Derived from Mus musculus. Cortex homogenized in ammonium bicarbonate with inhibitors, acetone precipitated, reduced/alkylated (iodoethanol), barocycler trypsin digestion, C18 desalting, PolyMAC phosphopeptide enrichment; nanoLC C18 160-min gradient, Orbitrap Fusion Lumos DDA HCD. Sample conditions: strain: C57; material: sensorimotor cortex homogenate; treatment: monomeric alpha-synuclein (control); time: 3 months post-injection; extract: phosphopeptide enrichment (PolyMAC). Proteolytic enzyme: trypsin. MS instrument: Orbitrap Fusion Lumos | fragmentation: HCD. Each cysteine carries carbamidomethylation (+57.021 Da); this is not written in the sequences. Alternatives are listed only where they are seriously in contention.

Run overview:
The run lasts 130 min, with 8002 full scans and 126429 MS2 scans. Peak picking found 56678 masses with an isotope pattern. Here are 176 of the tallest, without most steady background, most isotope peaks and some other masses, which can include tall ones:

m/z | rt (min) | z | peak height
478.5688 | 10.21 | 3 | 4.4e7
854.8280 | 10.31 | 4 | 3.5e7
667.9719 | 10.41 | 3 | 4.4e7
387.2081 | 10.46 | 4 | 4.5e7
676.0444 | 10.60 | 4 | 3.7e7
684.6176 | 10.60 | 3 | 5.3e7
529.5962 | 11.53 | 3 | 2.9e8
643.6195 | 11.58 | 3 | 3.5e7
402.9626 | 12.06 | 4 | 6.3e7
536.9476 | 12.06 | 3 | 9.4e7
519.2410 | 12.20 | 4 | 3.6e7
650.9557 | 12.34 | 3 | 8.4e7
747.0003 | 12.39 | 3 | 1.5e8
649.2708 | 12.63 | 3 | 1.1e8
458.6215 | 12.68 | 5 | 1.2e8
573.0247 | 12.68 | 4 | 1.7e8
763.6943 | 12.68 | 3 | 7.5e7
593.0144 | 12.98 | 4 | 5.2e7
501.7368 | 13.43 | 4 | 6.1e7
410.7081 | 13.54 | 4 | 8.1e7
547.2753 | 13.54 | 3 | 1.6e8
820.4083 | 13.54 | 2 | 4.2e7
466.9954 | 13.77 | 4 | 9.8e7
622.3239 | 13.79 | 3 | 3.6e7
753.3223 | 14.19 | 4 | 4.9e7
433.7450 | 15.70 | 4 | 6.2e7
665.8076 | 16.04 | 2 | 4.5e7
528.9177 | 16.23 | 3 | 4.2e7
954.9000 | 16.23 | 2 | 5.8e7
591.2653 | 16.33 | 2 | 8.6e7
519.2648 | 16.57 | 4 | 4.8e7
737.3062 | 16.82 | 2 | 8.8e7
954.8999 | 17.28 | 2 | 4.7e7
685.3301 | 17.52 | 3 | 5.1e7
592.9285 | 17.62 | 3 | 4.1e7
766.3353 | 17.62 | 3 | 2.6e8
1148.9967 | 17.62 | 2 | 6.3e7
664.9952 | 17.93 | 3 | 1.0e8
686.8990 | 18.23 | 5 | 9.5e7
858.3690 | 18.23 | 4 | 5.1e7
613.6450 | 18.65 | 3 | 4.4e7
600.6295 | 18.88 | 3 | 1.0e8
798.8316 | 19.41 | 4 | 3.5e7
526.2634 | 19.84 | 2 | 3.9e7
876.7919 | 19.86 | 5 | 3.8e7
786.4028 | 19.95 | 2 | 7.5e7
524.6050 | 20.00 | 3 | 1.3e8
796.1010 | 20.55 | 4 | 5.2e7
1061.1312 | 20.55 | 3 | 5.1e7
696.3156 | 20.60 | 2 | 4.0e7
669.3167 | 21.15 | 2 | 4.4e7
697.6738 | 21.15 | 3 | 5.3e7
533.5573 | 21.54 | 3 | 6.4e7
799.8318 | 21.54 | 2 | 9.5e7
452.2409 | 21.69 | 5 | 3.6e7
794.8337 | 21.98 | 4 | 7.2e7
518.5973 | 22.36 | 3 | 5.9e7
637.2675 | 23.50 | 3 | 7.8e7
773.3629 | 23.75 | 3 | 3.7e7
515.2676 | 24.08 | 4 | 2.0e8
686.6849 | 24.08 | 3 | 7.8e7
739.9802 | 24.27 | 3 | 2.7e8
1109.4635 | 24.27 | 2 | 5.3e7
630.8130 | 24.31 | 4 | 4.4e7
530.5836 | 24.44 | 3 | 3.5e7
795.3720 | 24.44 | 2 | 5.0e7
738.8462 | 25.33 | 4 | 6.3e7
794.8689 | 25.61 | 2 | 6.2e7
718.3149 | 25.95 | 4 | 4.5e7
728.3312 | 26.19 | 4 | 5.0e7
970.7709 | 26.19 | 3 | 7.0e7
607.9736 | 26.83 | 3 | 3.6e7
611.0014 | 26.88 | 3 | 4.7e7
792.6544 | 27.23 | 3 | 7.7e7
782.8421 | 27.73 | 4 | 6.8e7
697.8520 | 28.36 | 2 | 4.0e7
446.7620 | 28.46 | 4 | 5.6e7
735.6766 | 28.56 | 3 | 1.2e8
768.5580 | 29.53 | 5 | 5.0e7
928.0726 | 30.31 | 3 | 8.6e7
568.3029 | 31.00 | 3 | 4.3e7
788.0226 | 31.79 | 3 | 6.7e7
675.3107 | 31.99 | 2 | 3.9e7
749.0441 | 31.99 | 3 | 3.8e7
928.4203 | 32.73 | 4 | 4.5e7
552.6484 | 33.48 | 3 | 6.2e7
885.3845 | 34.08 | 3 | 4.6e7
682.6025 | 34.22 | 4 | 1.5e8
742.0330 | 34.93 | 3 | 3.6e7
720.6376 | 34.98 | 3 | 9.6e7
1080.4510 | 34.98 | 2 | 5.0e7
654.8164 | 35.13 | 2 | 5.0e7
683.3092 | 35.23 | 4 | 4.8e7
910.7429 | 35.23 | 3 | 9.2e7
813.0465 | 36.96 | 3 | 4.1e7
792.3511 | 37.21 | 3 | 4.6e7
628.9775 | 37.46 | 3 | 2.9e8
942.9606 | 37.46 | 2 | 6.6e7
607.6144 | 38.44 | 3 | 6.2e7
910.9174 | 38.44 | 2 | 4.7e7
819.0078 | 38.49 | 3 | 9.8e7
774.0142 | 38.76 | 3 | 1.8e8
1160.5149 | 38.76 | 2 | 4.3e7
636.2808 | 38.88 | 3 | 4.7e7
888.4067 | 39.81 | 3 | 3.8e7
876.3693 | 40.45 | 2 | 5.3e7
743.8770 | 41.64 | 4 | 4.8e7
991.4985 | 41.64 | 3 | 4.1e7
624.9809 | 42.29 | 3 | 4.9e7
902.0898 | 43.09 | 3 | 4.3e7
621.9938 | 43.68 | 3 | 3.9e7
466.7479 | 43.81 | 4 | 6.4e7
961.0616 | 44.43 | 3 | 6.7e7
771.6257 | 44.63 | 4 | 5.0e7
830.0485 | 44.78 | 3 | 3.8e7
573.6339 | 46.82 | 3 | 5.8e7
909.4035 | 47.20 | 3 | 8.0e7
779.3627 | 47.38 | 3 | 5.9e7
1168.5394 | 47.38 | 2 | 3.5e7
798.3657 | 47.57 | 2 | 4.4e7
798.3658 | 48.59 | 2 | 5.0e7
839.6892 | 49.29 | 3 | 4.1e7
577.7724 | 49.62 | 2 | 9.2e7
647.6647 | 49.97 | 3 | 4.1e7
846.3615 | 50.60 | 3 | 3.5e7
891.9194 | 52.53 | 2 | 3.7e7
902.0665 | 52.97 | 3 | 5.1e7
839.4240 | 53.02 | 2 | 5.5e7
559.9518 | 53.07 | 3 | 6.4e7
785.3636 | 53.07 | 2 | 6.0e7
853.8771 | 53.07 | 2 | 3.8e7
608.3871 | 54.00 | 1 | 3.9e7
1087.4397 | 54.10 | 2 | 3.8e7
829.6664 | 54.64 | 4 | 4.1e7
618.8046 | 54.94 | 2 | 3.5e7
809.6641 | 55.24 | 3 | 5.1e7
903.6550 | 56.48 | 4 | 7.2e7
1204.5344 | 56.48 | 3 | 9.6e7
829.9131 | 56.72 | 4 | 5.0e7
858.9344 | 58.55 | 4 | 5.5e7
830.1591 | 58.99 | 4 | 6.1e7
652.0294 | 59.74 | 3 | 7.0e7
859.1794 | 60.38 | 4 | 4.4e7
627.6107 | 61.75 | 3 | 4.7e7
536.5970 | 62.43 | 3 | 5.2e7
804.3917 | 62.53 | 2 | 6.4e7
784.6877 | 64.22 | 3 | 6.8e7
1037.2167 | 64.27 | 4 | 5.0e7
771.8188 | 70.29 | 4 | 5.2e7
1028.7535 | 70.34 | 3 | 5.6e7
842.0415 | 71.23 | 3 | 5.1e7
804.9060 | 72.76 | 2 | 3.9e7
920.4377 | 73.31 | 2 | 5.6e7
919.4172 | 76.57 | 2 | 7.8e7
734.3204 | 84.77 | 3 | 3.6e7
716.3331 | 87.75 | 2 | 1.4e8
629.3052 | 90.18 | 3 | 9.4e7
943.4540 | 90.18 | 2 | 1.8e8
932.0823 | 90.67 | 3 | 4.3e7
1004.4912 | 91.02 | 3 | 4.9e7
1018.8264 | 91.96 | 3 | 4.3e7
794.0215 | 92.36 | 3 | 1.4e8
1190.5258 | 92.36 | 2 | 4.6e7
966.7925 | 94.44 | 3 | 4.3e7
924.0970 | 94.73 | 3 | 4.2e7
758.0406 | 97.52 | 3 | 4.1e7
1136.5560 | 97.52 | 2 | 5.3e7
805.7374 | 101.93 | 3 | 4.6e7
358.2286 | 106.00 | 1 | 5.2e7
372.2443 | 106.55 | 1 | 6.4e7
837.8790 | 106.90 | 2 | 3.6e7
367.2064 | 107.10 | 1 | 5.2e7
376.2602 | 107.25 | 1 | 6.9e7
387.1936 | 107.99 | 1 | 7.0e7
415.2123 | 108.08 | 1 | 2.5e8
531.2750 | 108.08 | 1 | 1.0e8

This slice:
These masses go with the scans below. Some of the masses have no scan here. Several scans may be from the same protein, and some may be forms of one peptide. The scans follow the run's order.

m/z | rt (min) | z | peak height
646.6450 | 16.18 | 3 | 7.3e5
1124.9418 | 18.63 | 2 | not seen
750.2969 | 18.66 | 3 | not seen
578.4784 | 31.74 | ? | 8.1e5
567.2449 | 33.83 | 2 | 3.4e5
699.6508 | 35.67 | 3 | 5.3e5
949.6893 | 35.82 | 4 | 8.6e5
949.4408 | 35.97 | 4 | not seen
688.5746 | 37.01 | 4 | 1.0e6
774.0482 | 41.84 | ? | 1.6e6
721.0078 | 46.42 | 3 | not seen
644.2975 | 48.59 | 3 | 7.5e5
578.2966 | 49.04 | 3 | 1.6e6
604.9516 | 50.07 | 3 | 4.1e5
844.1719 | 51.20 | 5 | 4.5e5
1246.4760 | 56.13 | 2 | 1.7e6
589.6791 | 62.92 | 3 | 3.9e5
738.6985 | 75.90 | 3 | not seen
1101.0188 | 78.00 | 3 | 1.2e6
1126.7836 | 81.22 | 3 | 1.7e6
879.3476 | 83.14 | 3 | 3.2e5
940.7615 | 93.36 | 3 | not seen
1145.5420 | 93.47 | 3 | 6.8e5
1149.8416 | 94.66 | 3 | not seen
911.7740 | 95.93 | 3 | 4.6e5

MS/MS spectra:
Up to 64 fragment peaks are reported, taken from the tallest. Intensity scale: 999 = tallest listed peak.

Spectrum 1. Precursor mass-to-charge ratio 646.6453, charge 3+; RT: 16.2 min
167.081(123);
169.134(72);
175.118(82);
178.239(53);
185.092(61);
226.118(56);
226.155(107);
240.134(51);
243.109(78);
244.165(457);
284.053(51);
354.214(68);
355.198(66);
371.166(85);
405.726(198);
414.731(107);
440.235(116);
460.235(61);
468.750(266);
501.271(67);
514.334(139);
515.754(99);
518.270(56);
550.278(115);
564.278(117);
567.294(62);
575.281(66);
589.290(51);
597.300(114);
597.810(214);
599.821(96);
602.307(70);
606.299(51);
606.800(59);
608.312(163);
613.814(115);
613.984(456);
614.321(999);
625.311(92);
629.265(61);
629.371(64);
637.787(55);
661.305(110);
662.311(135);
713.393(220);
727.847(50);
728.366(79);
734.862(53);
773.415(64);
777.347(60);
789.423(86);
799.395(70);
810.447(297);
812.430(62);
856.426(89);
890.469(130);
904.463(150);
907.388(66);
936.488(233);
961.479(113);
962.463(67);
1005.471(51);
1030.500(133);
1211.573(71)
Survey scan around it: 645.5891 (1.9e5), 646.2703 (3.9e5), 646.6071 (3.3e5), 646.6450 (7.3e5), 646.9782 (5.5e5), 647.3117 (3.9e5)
Shortlist:
* KGSLKN(+0.98)GSMGS(+79.97)PVNQQPK | fairly confident, 90%
Source protein: Protein FAM219A (Fam219a, Q9D772)
Ion assignments: y2 (244.165), y5 (614.321), y6 (713.393), y7 (810.447), y7(2+) (405.726), b5 (514.334), b8 (773.415), b9 (904.463), b10 (961.479), y2-18 (226.155), y3-18 (354.214), y3-17 (355.198), y5-17 (597.300), y8-98(2+) (440.235), y9-98 (936.488), y9-98(2+) (468.750), y12-98 (1211.573), y12-98(2+) (606.299), y17-98(2+) (856.426), b11-98 (1030.500), b11-98(2+) (515.754), b12-98(2+) (564.278), b13-98(2+) (613.814), b15-98(2+) (734.862), parent-98(3+) (613.984), internal QP (226.118), internal NQ (243.109), internal NQQ (371.166), y12-98(2+) 13C (606.800)

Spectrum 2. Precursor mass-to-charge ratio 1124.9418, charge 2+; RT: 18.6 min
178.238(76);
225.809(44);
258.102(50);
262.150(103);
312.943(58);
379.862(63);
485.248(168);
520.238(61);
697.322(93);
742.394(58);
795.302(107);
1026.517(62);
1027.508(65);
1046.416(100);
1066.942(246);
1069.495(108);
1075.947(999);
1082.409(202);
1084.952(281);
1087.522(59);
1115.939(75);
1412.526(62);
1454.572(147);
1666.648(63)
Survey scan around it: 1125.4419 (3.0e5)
Shortlist:
* SATRS(+79.97)PDSGLDCGSEEEESR | leaning, 80%
* S(+79.97)ATRSPDSGLDCGSEEEESR | doubtful, 5%
* SAT(+79.97)RSPDSGLDCGSEEEESR | doubtful, 5%
The doubt is over which residue is modified.
Source protein: RIMS-binding protein 2 (Rimbp2, A0A571BDA2)
Ion assignments (top candidate): y2 (262.150), y4 (520.238), y9 (1082.409), y13 (1454.572), y15 (1666.648), b7 (795.302), b5-98 (485.248), b7-98 (697.322), b11-98 (1069.495), parent-98(2+) (1075.947), parent-18(2+) (1115.939)

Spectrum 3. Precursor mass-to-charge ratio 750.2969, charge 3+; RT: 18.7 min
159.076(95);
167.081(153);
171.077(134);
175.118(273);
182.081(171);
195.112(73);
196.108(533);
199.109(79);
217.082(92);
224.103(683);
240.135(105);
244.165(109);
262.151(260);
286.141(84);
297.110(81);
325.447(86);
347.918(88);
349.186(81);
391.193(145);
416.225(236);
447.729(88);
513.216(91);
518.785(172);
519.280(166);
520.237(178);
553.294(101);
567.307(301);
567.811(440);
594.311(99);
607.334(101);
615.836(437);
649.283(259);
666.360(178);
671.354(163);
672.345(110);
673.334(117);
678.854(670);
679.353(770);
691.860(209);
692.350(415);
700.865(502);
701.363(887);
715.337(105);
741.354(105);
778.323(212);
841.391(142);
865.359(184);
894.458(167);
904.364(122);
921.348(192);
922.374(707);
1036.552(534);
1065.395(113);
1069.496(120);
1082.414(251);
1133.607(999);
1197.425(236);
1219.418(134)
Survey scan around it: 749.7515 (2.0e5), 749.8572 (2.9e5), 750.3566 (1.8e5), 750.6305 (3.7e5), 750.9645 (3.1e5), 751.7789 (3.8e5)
Shortlist:
* SATRSPDS(+79.97)GLDCGSEEEESR | tentative, 55%
* SATRS(+79.97)PDSGLDCGSEEEESR | tentative, 45%
The doubt is over which residue is modified.
Source protein: RIMS-binding protein 2 (Rimbp2, A0A571BDA2)
Ion assignments (top candidate): y1 (175.118), y2 (262.151), y3 (391.193), y4 (520.237), y5 (649.283), y6 (778.323), y7 (865.359), y8 (922.374), y9 (1082.414), y10 (1197.425), b2 (159.076), b4 (416.225), b7 (715.337), y8-18 (904.364), b9-18 (921.348), b11-98 (1069.496), internal GLD (286.141)

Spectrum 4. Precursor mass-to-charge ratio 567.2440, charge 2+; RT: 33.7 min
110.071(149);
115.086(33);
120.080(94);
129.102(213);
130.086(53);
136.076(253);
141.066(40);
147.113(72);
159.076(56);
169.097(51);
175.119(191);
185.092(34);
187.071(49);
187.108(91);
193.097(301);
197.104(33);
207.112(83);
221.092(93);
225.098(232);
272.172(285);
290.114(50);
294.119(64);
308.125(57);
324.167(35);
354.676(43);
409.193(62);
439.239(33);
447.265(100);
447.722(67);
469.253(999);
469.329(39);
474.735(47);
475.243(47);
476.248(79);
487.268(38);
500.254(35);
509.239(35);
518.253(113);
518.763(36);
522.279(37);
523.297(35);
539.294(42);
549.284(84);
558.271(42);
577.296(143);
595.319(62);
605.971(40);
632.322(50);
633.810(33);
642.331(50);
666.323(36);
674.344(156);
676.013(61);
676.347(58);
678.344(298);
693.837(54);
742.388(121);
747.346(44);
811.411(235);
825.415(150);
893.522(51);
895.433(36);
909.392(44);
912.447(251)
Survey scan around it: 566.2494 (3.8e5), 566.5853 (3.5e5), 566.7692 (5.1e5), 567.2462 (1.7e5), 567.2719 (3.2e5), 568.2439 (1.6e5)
Shortlist:
* SHS(+79.97)FGYSIR | confident, 99%
Source protein: Tpd52l1 protein (Tpd52l1, B2RUC1)
Ion assignments: y1 (175.119), y5 (595.319), y6 (742.388), y7 (909.392), b2 (225.098), y7-98 (811.411), y8-98(2+) (474.735), b3-98 (294.119), a2 (197.104), parent-98(2+) (518.253), internal GYS-18 (290.114), internal GYS (308.125), immonium H (110.071), immonium F (120.080), immonium Y (136.076)

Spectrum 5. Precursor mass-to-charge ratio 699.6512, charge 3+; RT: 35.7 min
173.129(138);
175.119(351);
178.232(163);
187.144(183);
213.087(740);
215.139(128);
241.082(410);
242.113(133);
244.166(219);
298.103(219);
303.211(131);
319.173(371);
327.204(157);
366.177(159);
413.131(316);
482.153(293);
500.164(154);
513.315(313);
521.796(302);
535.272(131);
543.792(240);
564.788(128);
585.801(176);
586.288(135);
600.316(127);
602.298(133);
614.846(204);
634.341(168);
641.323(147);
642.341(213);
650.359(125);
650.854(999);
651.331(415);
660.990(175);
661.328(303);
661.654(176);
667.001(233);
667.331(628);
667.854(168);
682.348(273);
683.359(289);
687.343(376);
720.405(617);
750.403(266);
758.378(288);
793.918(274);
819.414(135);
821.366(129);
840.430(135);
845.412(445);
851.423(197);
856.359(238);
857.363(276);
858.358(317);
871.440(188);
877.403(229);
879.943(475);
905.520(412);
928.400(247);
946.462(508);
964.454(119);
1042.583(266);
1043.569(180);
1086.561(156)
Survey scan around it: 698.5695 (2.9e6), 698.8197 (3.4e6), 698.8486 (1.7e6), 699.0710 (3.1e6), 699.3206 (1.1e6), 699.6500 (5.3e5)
Shortlist:
* (+42.01)-S(+79.97)EGDSVGDSVHGKPSVVYR | confident, 99%
Source protein: Protein RER1 (Rer1, Q9CQU3)
Ion assignments: y1 (175.119), y6 (720.405), y8 (905.520), y9 (1042.583), y9(2+) (521.796), y11(2+) (614.846), y14(2+) (750.403), y15(2+) (793.918), y16(2+) (851.423), y17(2+) (879.943), y17-17(2+) (871.440), b2-98 (241.082), b3-98 (298.103), b4-98 (413.131), b5-98 (500.164)

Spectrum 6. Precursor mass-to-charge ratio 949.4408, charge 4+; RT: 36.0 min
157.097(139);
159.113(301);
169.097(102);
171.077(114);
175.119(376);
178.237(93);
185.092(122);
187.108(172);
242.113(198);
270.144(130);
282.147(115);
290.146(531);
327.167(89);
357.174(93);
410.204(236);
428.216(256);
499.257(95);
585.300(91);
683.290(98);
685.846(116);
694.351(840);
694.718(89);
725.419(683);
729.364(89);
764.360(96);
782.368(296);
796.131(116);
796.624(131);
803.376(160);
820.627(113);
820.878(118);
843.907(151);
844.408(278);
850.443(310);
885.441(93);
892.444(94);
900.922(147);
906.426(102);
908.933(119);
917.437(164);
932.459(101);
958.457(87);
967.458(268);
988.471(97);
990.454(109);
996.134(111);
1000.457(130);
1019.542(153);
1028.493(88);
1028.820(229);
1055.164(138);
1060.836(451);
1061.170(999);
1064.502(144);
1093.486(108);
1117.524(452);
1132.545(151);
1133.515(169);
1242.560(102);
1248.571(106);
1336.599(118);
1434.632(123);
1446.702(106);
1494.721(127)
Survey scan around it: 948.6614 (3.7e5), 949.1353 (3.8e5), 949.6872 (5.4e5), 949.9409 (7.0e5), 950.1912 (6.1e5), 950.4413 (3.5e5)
Shortlist:
* SVTSAAPPS(+79.97)PATTHQHSLEEPSN(+0.98)GIRESAPSGKDDR | fairly confident, 90%
Source protein: A-kinase anchor protein 5 (Akap5, D3YVF0)
Ion assignments: y1 (175.119), y2 (290.146), y13(2+) (694.351), y16(2+) (843.907), y30(3+) (1093.486), b2 (187.108), b19(2+) (990.454), y13-17(2+) (685.846), y20-17(2+) (1064.502), y21-18(2+) (1132.545), b2-18 (169.097), b3-18 (270.144), b4-18 (357.174), b5-18 (428.216), b6-18 (499.257), a2 (159.113), internal PSG (242.113), internal SAAP (327.167), y16(2+) 13C (844.408)

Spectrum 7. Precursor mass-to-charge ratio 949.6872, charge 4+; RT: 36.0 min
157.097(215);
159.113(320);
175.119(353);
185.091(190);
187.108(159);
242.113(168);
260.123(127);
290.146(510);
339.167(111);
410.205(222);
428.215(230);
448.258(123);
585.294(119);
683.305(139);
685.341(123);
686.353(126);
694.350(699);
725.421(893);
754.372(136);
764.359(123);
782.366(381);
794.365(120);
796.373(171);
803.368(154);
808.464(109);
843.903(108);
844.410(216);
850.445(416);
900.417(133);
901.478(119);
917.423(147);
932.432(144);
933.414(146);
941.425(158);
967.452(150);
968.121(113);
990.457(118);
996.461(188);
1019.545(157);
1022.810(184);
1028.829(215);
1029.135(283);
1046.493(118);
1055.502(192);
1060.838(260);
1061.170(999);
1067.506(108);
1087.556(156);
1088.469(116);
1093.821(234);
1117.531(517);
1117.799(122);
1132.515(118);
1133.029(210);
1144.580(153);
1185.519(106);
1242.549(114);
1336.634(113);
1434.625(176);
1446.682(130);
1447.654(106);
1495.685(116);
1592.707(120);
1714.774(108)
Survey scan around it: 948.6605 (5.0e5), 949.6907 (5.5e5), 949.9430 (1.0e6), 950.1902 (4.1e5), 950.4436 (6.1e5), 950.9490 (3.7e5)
Shortlist:
* SVTSAAPPS(+79.97)PATTHQHSLEEPSN(+0.98)GIRESAPSGKDDR as its M+1 isotope | tentative, 60%
* another sequence or form | tentative, 40%
Source protein: A-kinase anchor protein 5 (Akap5, D3YVF0), if the peptide is right
Ion assignments: y1 (175.119), y2 (290.146), y6(2+) (339.167), y9 (932.432), y13(2+) (694.350), y16(2+) (843.903), b2 (187.108), b19(2+) (990.457), y13-18(2+) (685.341), y21-18(2+) (1132.515), y21-17(2+) (1133.029), b5-18 (428.215), b15-18 (1495.685), b18-17(2+) (917.423), a2 (159.113), internal PSG (242.113), internal TSA (260.123), y16(2+) 13C (844.410)

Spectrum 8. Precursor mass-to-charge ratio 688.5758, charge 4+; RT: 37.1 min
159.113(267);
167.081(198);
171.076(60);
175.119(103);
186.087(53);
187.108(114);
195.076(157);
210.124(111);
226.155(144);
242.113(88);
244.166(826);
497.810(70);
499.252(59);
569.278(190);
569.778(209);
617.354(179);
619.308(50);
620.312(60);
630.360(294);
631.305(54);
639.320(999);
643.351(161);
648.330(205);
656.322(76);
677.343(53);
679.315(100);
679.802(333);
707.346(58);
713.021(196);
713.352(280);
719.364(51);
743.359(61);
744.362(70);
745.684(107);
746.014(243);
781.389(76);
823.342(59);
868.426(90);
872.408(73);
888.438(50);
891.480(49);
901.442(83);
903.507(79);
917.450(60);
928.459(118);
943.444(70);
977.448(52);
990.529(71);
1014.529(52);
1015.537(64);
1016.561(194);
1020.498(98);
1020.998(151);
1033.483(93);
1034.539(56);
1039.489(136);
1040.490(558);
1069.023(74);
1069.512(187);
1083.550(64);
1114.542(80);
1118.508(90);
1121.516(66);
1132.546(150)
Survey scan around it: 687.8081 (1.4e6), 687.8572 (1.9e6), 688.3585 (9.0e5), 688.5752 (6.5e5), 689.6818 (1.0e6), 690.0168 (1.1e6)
Shortlist:
* SVTSAAPPSPATTHQHS(+79.97)LEEPSNGIR | fairly confident, 85%
* another sequence or form | doubtful, 15%
Source protein: A-kinase anchor protein 5 (Akap5, D3YVF0)
Ion assignments: y1 (175.119), y6 (643.351), y8 (901.442), y9 (1014.529), y17(2+) (977.448), y20(3+) (745.684), b2 (187.108), y10-98 (1083.550), y13-98(2+) (743.359), y17-98(2+) (928.459), y19-98(2+) (1020.498), y20-98(2+) (1069.023), b6-18 (499.252), a2 (159.113), y20(3+) 13C (746.014), y9 13C (1015.537), y19-98(2+) 13C (1020.998)

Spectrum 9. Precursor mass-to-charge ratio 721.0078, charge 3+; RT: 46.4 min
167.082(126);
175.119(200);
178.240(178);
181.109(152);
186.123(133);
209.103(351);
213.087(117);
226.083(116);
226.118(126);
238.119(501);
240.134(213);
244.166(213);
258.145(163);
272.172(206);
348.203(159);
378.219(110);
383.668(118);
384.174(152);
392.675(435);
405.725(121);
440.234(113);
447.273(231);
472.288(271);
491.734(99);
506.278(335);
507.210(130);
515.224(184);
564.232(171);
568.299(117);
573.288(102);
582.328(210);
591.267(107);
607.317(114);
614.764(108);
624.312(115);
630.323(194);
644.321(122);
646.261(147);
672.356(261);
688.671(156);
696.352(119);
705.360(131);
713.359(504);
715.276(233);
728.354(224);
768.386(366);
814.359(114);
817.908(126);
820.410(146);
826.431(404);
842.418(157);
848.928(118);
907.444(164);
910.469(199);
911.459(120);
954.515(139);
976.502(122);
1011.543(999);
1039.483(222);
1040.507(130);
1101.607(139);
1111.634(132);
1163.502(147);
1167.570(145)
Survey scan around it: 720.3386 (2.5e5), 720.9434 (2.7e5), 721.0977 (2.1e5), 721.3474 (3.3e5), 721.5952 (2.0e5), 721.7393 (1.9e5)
Shortlist:
* SSS(+79.97)PAELELKDDLQQAHGR | tentative, 50%
* S(+79.97)SSPAELELKDDLQQAHGR | doubtful, 35%
* SS(+79.97)SPAELELKDDLQQAHGR | doubtful, 15%
The doubt is over which residue is modified.
Source protein: Ral GTPase-activating protein subunit alpha-2 (Ralgapa2, A3KGS3)
Ion assignments (top candidate): y1 (175.119), y4 (440.234), y5 (568.299), y6 (696.352), y9 (1039.483), y10 (1167.570), y12(2+) (705.360), y14(2+) (826.431), y16(2+) (910.469), y16(3+) (607.317), y8-17 (907.444), y14-17(2+) (817.908)

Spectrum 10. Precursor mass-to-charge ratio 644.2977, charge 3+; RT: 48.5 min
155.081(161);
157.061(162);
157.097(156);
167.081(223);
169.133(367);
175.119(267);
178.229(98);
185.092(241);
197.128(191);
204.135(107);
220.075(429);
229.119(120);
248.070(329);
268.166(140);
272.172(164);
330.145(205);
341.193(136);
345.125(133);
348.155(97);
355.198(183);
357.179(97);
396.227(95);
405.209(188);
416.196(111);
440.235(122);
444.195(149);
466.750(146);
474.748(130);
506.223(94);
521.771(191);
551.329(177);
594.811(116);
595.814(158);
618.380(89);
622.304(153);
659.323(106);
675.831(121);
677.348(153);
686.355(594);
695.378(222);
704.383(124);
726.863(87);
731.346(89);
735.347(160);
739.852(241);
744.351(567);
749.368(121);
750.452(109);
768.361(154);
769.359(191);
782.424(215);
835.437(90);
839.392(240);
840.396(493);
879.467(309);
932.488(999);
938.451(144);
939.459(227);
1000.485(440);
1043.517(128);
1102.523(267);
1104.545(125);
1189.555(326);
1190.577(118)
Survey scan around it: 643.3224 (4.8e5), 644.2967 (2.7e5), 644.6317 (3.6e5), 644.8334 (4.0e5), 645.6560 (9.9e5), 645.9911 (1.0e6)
Shortlist:
* CSPVPGLSSS(+79.97)PSGSPLHGK | fairly confident, 90%
* CSPVPGLS(+79.97)SSPSGSPLHGK | doubtful, 5%
The doubt is over which residue is modified.
Source protein: BCAS3 microtubule associated cell migration factor (Bcas3, Q8CCN5)
Ion assignments (top candidate): y2 (204.135), y3 (341.193), y5 (551.329), y7 (695.378), y8 (782.424), y9 (879.467), y9(2+) (440.235), y15(2+) (744.351), b2 (248.070), b3 (345.125), b4 (444.195), y10-98(2+) (474.748), y15-18(2+) (735.347), a2 (220.075), a4 (416.196), internal PGL (268.166), internal PGLS (355.198)

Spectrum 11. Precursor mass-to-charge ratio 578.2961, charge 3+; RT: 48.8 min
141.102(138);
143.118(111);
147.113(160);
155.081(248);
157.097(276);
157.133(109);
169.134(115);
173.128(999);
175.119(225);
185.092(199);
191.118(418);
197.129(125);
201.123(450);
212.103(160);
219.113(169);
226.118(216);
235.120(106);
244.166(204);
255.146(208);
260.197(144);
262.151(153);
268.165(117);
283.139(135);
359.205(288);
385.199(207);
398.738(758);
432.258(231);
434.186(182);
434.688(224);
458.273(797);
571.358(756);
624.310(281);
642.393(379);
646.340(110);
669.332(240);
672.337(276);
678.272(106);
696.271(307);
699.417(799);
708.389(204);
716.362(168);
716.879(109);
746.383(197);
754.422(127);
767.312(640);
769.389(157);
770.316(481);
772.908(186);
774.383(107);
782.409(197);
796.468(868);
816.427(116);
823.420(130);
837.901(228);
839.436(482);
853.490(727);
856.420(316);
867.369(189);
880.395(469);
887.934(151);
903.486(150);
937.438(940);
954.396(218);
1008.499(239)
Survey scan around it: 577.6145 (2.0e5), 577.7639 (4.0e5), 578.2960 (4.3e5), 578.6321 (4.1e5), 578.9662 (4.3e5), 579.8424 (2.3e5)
Shortlist:
* ATRS(+79.97)AEALGPGALVSPR | tentative, 50%
* AT(+79.97)RSAEALGPGALVSPR | tentative, 45%
The doubt is over which residue is modified.
Source protein: Rho GTPase-activating protein 23 (Arhgap23, Q69ZH9)
Ion assignments (top candidate): y1 (175.119), y3 (359.205), y4 (458.273), y5 (571.358), y6 (642.393), y7 (699.417), y8 (796.468), y8(2+) (398.738), y9 (853.490), b6 (696.271), b7 (767.312), b8 (880.395), y2-17 (255.146), b2-18 (155.081), b7-98 (669.332), b9-98 (839.436), internal SP-28 (157.097), internal SP (185.092), internal GPG (212.103), internal PGA (226.118), internal LGP (268.165), internal GPGA (283.139)

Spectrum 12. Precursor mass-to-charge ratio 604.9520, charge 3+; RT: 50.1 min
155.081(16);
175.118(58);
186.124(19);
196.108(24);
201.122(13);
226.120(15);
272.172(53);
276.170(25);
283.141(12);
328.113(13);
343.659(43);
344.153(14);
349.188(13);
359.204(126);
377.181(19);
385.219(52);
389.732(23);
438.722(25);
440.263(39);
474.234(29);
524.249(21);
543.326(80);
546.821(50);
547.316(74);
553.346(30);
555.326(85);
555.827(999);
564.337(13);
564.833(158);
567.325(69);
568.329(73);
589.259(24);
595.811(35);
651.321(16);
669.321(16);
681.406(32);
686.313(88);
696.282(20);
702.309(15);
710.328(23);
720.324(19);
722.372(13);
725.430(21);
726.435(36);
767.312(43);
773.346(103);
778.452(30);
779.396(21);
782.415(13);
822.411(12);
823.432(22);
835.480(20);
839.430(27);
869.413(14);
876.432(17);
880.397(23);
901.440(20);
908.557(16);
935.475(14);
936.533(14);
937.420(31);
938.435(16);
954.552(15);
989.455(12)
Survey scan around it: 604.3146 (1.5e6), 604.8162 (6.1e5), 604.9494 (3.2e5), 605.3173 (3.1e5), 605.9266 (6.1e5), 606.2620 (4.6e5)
Shortlist:
* AT(+79.97)RSAEALGPGALVS(+79.97)PR | tentative, 50%
* ATRS(+79.97)AEALGPGALVS(+79.97)PR | tentative, 45%
The doubt is over which residue is modified.
Source protein: Rho GTPase-activating protein 23 (Arhgap23, Q69ZH9)
Ion assignments (top candidate): y1 (175.118), y2 (272.172), y5 (651.321), y6 (722.372), y7 (779.396), y8 (876.432), y8(2+) (438.722), b6 (696.282), b7 (767.312), b8 (880.397), b9 (937.420), y4-98 (440.263), y5-98 (553.346), y7-98 (681.406), y8-98 (778.452), y8-98(2+) (389.732), y9-98 (835.480), y16-98(2+) (822.411), b2-98 (155.081), b7-98 (669.321), b8-98 (782.415), b9-98 (839.430)

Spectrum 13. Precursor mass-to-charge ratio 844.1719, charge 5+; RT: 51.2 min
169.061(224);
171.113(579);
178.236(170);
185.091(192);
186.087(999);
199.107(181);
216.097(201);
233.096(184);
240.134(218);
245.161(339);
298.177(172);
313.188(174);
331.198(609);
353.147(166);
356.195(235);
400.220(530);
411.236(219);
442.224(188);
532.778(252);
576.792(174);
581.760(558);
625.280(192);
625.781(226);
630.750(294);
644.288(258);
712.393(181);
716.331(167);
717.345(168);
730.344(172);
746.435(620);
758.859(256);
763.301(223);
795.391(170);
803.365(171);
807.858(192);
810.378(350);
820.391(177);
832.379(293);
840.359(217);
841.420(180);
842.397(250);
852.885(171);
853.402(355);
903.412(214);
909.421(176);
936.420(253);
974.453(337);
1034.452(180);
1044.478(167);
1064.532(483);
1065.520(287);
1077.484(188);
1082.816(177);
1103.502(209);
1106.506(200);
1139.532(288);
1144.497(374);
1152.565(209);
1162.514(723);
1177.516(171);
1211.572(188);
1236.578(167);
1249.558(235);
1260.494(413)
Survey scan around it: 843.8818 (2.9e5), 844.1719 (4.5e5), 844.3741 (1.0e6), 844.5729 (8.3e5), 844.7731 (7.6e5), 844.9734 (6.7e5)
Shortlist: unidentified

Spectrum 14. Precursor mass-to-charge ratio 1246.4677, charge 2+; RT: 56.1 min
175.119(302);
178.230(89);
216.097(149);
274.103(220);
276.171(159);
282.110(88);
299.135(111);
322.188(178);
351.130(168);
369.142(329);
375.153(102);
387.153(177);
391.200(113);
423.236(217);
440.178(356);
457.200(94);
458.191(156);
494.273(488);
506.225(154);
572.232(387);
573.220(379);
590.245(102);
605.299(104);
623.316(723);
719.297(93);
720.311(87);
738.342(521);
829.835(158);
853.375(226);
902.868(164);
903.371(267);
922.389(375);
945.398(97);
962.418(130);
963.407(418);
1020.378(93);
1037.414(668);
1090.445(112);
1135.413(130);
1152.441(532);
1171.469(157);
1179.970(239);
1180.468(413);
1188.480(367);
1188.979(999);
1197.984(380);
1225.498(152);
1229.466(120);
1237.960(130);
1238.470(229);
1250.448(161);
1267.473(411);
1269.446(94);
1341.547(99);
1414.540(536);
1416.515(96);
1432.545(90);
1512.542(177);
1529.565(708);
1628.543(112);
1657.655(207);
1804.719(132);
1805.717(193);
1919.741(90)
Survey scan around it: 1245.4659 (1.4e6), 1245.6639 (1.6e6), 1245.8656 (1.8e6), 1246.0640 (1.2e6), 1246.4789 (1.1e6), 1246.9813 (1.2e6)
Shortlist:
* QSTSADFKDFDDDS(+79.97)DDEATFR | fairly confident, 90%
Source protein: Poly(A) binding protein, cytoplasmic 1-like 2A (Pabpc1l2a, A0ABA7IW68)
Ion assignments: y1 (175.119), y2 (322.188), y3 (423.236), y4 (494.273), y5 (623.316), y6 (738.342), y7 (853.375), y8 (1020.378), y9 (1135.413), y12 (1512.542), b2 (216.097), b6 (590.245), y5-18 (605.299), y8-98 (922.389), y9-98 (1037.414), y10-98 (1152.441), y11-98 (1267.473), y12-98 (1414.540), y13-98 (1529.565), y14-98 (1657.655), y15-98 (1804.719), y15-98(2+) (902.868), y16-98 (1919.741), b3-18 (299.135), b4-17 (387.153), b5-18 (457.200), b5-17 (458.191), b6-18 (572.232), b6-17 (573.220), b7-18 (719.297), b9-18 (962.418), b9-17 (963.407), b11-17 (1225.498), parent-17(2+) (1237.960), internal SAD (274.103), internal FK (276.171), internal TSAD (375.153), internal DFK (391.200), internal DFKD (506.225), y15-98(2+) 13C (903.371), parent-17(2+) 13C (1238.470), y15-98 13C (1805.717)

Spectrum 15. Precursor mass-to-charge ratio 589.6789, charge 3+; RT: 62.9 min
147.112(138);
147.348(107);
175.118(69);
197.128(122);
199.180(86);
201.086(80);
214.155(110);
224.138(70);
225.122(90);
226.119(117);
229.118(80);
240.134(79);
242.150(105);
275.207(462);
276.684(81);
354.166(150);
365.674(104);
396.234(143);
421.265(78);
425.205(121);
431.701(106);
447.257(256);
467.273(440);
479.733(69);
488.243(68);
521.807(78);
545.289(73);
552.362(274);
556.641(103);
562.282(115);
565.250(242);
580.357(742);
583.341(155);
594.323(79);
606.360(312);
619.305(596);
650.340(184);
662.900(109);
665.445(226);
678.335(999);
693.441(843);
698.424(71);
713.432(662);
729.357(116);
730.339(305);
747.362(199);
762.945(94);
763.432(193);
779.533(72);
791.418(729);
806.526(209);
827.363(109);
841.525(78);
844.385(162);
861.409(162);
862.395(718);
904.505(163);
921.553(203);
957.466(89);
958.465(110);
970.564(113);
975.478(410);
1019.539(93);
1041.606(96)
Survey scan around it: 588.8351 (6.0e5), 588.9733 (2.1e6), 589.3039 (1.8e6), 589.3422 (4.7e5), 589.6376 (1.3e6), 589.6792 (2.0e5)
Shortlist: unassigned

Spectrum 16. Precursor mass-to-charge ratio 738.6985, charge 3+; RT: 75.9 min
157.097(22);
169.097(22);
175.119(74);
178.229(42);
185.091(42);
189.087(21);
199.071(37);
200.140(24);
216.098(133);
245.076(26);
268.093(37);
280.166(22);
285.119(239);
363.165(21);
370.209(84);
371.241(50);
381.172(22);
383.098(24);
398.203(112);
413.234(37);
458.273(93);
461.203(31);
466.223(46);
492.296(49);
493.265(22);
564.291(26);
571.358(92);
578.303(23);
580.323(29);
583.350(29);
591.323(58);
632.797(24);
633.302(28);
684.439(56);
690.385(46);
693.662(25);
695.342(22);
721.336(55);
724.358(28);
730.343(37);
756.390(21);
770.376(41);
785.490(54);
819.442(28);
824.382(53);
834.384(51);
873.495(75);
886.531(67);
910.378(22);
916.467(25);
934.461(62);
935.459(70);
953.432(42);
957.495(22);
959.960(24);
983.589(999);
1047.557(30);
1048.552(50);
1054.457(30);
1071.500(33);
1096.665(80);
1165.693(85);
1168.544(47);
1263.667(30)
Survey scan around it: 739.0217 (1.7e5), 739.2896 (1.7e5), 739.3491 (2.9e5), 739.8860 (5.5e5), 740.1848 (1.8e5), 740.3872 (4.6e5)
Shortlist:
* KKGSISDGS(+79.97)NILDEVTFPAR | tentative, 40%
* KKGSIS(+79.97)DGSNILDEVTFPAR | doubtful, 30%
* KKGS(+79.97)ISDGSNILDEVTFPAR | doubtful, 20%
The doubt is over which residue is modified.
Source protein: Membrane protein MLC1 (Mlc1, Q8VHK5)
Ion assignments (top candidate): y1 (175.119), y5 (591.323), y6 (690.385), y7 (819.442), y8 (934.461), y9 (1047.557), y12(2+) (721.336), b10 (1054.457), b6-18 (583.350), b8-17 (756.390), y8 13C (935.459)

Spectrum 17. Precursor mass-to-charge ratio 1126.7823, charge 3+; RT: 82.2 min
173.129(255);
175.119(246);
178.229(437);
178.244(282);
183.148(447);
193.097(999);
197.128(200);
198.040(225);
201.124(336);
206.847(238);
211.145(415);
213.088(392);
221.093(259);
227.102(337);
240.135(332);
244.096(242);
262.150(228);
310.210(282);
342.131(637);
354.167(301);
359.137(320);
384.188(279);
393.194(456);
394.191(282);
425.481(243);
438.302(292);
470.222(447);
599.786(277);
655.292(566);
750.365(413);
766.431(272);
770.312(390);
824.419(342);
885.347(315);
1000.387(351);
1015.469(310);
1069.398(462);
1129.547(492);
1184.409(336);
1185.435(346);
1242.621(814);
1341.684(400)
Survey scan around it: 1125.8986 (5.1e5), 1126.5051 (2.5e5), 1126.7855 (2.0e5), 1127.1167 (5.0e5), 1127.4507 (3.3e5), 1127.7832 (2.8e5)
Shortlist:
* GYSSLDQS(+79.97)PDEKPLVALDTDS(+79.97)DDDFDMSR | tentative, 40%
* GYSS(+79.97)LDQSPDEKPLVALDTDS(+79.97)DDDFDMSR | doubtful, 20%
* GYS(+79.97)SLDQSPDEKPLVALDTDS(+79.97)DDDFDMSR | doubtful, 15%
* GYSSLDQSPDEKPLVALDT(+79.97)DS(+79.97)DDDFDMSR | doubtful, 10%
* another sequence or form | doubtful, 15%
The doubt is over which residue is modified.
Source protein: Protein FAM219A (Fam219a, Q9D772)
Ion assignments (top candidate): y1 (175.119), y2 (262.150), y3 (393.194), y5 (655.292), y6 (770.312), y7 (885.347), y8 (1000.387), b2 (221.093), y9-98 (1069.398), y10-98 (1184.409), b14-98(2+) (750.365), a2 (193.097), internal PDE (342.131)

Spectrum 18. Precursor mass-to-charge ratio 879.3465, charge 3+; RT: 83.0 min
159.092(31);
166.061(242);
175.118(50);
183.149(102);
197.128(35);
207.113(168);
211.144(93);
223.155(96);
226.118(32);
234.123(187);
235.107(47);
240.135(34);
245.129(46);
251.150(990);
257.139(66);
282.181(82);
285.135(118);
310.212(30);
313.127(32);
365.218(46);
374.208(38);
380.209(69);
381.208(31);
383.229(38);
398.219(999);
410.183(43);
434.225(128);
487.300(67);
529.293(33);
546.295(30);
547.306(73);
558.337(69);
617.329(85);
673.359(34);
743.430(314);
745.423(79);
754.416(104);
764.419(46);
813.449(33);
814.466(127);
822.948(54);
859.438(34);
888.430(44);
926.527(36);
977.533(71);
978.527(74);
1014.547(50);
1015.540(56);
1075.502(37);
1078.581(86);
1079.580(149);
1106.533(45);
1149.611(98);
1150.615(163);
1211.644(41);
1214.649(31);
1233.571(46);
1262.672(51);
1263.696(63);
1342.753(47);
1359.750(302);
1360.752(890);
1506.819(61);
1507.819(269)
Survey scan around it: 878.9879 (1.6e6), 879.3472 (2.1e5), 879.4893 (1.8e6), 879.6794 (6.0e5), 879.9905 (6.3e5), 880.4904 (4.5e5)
Shortlist:
* SFFT(+79.97)DGS(+79.97)LDSWGTSEDADAPSKR | doubtful, 20%
* SFFT(+79.97)DGSLDS(+79.97)WGTSEDADAPSKR | doubtful, 20%
* SFFTDGS(+79.97)LDS(+79.97)WGTSEDADAPSKR | doubtful, 15%
* S(+79.97)FFTDGS(+79.97)LDSWGTSEDADAPSKR | doubtful, 10%
* another sequence or form | doubtful, 35%
The doubt is over which residue is modified.
Source protein: Rho GTPase-activating protein 23 (Arhgap23, Q69ZH9), if the peptide is right
Ion assignments (top candidate): y1 (175.118), y4 (487.300), y5 (558.337), y6 (673.359), y8 (859.438), y10 (1075.502), y12 (1233.571), b2 (235.107), a2 (207.113), immonium W (159.092)
Likely also present: IHFPLATYAPVISAEK/2 at m/z 878.99, with b2 (251.150), b3 (398.219), y4 (434.225), y5 (547.306), y7 (743.430), y8 (814.466), y9 (977.533), b9 (1014.547), y10 (1078.581), y11 (1149.611), y13 (1359.750), y14 (1506.819)

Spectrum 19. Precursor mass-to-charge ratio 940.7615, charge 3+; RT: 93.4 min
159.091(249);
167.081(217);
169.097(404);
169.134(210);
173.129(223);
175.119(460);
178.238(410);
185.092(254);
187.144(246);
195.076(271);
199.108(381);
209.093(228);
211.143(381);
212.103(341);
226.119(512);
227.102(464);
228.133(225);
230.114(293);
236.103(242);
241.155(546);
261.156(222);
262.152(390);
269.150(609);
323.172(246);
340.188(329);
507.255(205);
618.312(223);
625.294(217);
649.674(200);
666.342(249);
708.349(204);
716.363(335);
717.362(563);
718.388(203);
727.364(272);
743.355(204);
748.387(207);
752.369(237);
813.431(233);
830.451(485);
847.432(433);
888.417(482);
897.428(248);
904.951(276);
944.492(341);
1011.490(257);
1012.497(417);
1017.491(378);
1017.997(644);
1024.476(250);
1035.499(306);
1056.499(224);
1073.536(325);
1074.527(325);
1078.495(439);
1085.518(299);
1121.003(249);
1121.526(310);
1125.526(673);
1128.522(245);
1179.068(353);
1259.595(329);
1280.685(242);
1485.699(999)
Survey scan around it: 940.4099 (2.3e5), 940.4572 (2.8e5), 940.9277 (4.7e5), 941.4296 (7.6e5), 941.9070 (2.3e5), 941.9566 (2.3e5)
Shortlist: unassigned

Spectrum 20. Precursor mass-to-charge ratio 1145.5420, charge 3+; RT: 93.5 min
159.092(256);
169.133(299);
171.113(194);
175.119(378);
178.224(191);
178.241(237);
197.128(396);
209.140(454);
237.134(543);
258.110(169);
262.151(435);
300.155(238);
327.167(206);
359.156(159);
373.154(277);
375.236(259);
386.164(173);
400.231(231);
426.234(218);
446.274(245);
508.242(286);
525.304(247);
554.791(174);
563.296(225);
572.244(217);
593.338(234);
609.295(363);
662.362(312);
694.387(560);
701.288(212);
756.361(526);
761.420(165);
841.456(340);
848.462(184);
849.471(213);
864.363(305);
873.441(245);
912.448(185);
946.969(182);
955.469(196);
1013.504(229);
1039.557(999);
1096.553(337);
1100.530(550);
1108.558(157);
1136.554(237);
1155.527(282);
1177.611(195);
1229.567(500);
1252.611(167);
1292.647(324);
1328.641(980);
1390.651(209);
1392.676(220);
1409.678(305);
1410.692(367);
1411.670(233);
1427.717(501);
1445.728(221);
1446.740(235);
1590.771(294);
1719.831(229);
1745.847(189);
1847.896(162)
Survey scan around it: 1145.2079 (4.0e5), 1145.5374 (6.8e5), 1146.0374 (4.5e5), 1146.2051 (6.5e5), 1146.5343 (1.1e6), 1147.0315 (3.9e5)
Shortlist:
* HVPASAVVSSAMNSAPVLGTS(+79.97)PSS(+79.97)PTFTFALSR as its M+1 isotope | tentative, 60%
* HVPASAVVSSAMNSAPVLGT(+79.97)SPSS(+79.97)PTFTFALSR as its M+1 isotope | doubtful, 10%
* HVPASAVVSS(+79.97)AMNSAPVLGTSPSS(+79.97)PTFTFALSR as its M+1 isotope | doubtful, 10%
* another sequence or form | doubtful, 20%
The doubt is over which residue is modified.
Source protein: Rho GTPase-activating protein 23 (Arhgap23, Q69ZH9)
Ion assignments (top candidate): y1 (175.119), y2 (262.151), y3 (375.236), y4 (446.274), y5 (593.338), y6 (694.387), y7 (841.456), y9 (1039.557), y12 (1390.651), b2 (237.134), b6 (563.296), b7 (662.362), b9 (848.462), b15 (1409.678), y10-98(2+) (554.791), a2 (209.140), internal PASA (327.167), internal PASAV (426.234), internal PASAVV (525.304), b9 13C (849.471), b15 13C (1410.692)

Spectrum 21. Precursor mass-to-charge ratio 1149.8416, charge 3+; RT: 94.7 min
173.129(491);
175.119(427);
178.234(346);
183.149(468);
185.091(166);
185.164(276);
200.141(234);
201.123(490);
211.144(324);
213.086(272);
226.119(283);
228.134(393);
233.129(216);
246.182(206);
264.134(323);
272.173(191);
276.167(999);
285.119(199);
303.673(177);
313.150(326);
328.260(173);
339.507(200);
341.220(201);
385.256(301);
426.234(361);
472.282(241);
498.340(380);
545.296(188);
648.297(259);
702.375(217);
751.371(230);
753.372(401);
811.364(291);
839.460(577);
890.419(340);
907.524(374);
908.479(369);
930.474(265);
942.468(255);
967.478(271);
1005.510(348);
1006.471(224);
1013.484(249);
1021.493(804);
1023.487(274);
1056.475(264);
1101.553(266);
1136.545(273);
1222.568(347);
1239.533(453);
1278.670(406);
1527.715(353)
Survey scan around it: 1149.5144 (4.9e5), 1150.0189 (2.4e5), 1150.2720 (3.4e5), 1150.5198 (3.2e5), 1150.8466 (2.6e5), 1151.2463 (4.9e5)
Shortlist:
* SLFGFSGSHSYS(+79.97)PITVESDFSNPLYEAGDTR | doubtful, 30%
* SLFGFS(+79.97)GSHSYSPITVESDFSNPLYEAGDTR | doubtful, 20%
* SLFGFSGSHS(+79.97)YSPITVESDFSNPLYEAGDTR | doubtful, 15%
* SLFGFSGS(+79.97)HSYSPITVESDFSNPLYEAGDTR | doubtful, 15%
* another sequence or form | doubtful, 20%
The doubt is over which residue is modified.
Source protein: Seizure 6-like protein 2 (Sez6l2, Q4V9Z5), if the peptide is right
Ion assignments (top candidate): y1 (175.119), y2 (276.167), y6 (648.297), y7 (811.364), y9 (1021.493), y11 (1222.568), b2 (201.123), b12-98 (1239.533), a2 (173.129)

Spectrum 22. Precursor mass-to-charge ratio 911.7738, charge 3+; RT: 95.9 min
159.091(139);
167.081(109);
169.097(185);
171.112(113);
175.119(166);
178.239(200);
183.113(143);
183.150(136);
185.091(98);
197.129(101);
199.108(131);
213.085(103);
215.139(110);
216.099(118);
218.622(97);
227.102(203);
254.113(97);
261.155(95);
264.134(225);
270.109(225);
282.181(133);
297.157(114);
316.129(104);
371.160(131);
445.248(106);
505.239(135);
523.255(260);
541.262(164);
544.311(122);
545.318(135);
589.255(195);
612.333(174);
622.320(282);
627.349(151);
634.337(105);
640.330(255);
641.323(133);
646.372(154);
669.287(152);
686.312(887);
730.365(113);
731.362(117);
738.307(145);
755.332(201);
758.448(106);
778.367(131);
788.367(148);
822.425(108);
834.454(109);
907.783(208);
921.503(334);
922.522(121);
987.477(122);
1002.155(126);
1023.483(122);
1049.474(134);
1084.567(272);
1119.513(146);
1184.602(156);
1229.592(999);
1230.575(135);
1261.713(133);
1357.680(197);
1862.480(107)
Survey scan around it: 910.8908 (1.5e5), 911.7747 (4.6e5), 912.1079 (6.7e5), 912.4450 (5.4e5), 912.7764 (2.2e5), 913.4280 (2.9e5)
Shortlist:
* GPDTGLVPLAYVTLTPTPSS(+79.97)PPGSSQN | doubtful, 30%
* GPDTGLVPLAYVTLTPT(+79.97)PSSPPGSSQN | doubtful, 25%
* GPDTGLVPLAYVTLT(+79.97)PTPSSPPGSSQN | doubtful, 25%
* another sequence or form | doubtful, 20%
The doubt is over which residue is modified.
Source protein: a variant or close relative of AP-4 complex accessory subunit RUSC2 (Rusc2, Q80U22), if the peptide is right
Ion assignments (top candidate): y6 (589.255), y7 (686.312), b3 (270.109), b4 (371.160), b6 (541.262), b7 (640.330), b10 (921.503), b11 (1084.567), y7-17 (669.287), y8-98 (755.332), b6-18 (523.255), b7-18 (622.320), a7 (612.333), internal PLA (282.181), internal PLAY (445.248), internal PLAYV (544.311)

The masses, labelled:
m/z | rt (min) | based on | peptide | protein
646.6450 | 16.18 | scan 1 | KGSLKN(+0.98)GSMGS(+79.97)PVNQQPK | Fam219a
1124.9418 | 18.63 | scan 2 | SATRS(+79.97)PDSGLDCGSEEEESR (site uncertain) | Rimbp2
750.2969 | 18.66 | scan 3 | SATRSPDS(+79.97)GLDCGSEEEESR (site uncertain) | Rimbp2
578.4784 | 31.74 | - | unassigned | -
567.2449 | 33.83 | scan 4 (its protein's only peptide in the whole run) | SHS(+79.97)FGYSIR | Tpd52l1 (rests on one peptide)
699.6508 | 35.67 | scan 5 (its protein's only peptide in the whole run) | (+42.01)-S(+79.97)EGDSVGDSVHGKPSVVYR | Rer1 (rests on one peptide)
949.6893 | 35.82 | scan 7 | SVTSAAPPS(+79.97)PATTHQHSLEEPSN(+0.98)GIRESAPSGKDDR as its M+1 isotope (uncertain) | Akap5, if the peptide is right
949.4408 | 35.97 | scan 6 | SVTSAAPPS(+79.97)PATTHQHSLEEPSN(+0.98)GIRESAPSGKDDR | Akap5
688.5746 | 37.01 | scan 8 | SVTSAAPPSPATTHQHS(+79.97)LEEPSNGIR | Akap5
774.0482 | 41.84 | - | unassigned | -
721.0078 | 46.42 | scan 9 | SSS(+79.97)PAELELKDDLQQAHGR (site uncertain) | Ralgapa2
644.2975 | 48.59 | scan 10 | CSPVPGLSSS(+79.97)PSGSPLHGK (site uncertain) | Bcas3
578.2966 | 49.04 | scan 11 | ATRS(+79.97)AEALGPGALVSPR (site uncertain) | Arhgap23
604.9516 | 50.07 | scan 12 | AT(+79.97)RSAEALGPGALVS(+79.97)PR (site uncertain) | Arhgap23
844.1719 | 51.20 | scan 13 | unassigned | -
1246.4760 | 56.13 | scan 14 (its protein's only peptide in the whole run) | QSTSADFKDFDDDS(+79.97)DDEATFR | Pabpc1l2a (rests on one peptide)
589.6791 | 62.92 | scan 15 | unassigned | -
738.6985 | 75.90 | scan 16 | KKGSISDGS(+79.97)NILDEVTFPAR (site uncertain) | Mlc1
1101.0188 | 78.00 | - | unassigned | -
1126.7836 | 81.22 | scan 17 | GYSSLDQS(+79.97)PDEKPLVALDTDS(+79.97)DDDFDMSR (site uncertain) | Fam219a
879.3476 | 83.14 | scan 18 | SFFT(+79.97)DGS(+79.97)LDSWGTSEDADAPSKR (only a guess) | Arhgap23, if the peptide is right
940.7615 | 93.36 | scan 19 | unassigned | -
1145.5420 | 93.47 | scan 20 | HVPASAVVSSAMNSAPVLGTS(+79.97)PSS(+79.97)PTFTFALSR as its M+1 isotope (site uncertain) | Arhgap23
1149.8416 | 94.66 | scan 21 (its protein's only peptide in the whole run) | SLFGFSGSHSYS(+79.97)PITVESDFSNPLYEAGDTR (only a guess) | Sez6l2, if the peptide is right (rests on one peptide)
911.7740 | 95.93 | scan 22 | GPDTGLVPLAYVTLTPTPSS(+79.97)PPGSSQN (only a guess) | a variant or close relative of Rusc2, if the peptide is right

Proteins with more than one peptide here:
- Scans 1 and 17: 2 peptides of Protein FAM219A (Fam219a, Q9D772). These scans cover residues 34-51 and 67-95 of its 157 residues.
- Scans 6 and 8: 2 peptides of A-kinase anchor protein 5 (Akap5, D3YVF0). These scans cover residues 254-289 of its 745 residues. Scan 7 may belong here too.
- Scans 11, 12 and 20: 2 peptides of Rho GTPase-activating protein 23 (Arhgap23, Q69ZH9). These scans cover residues 358-374 and 559-591 of its 1483 residues. Scan 18 may belong here too.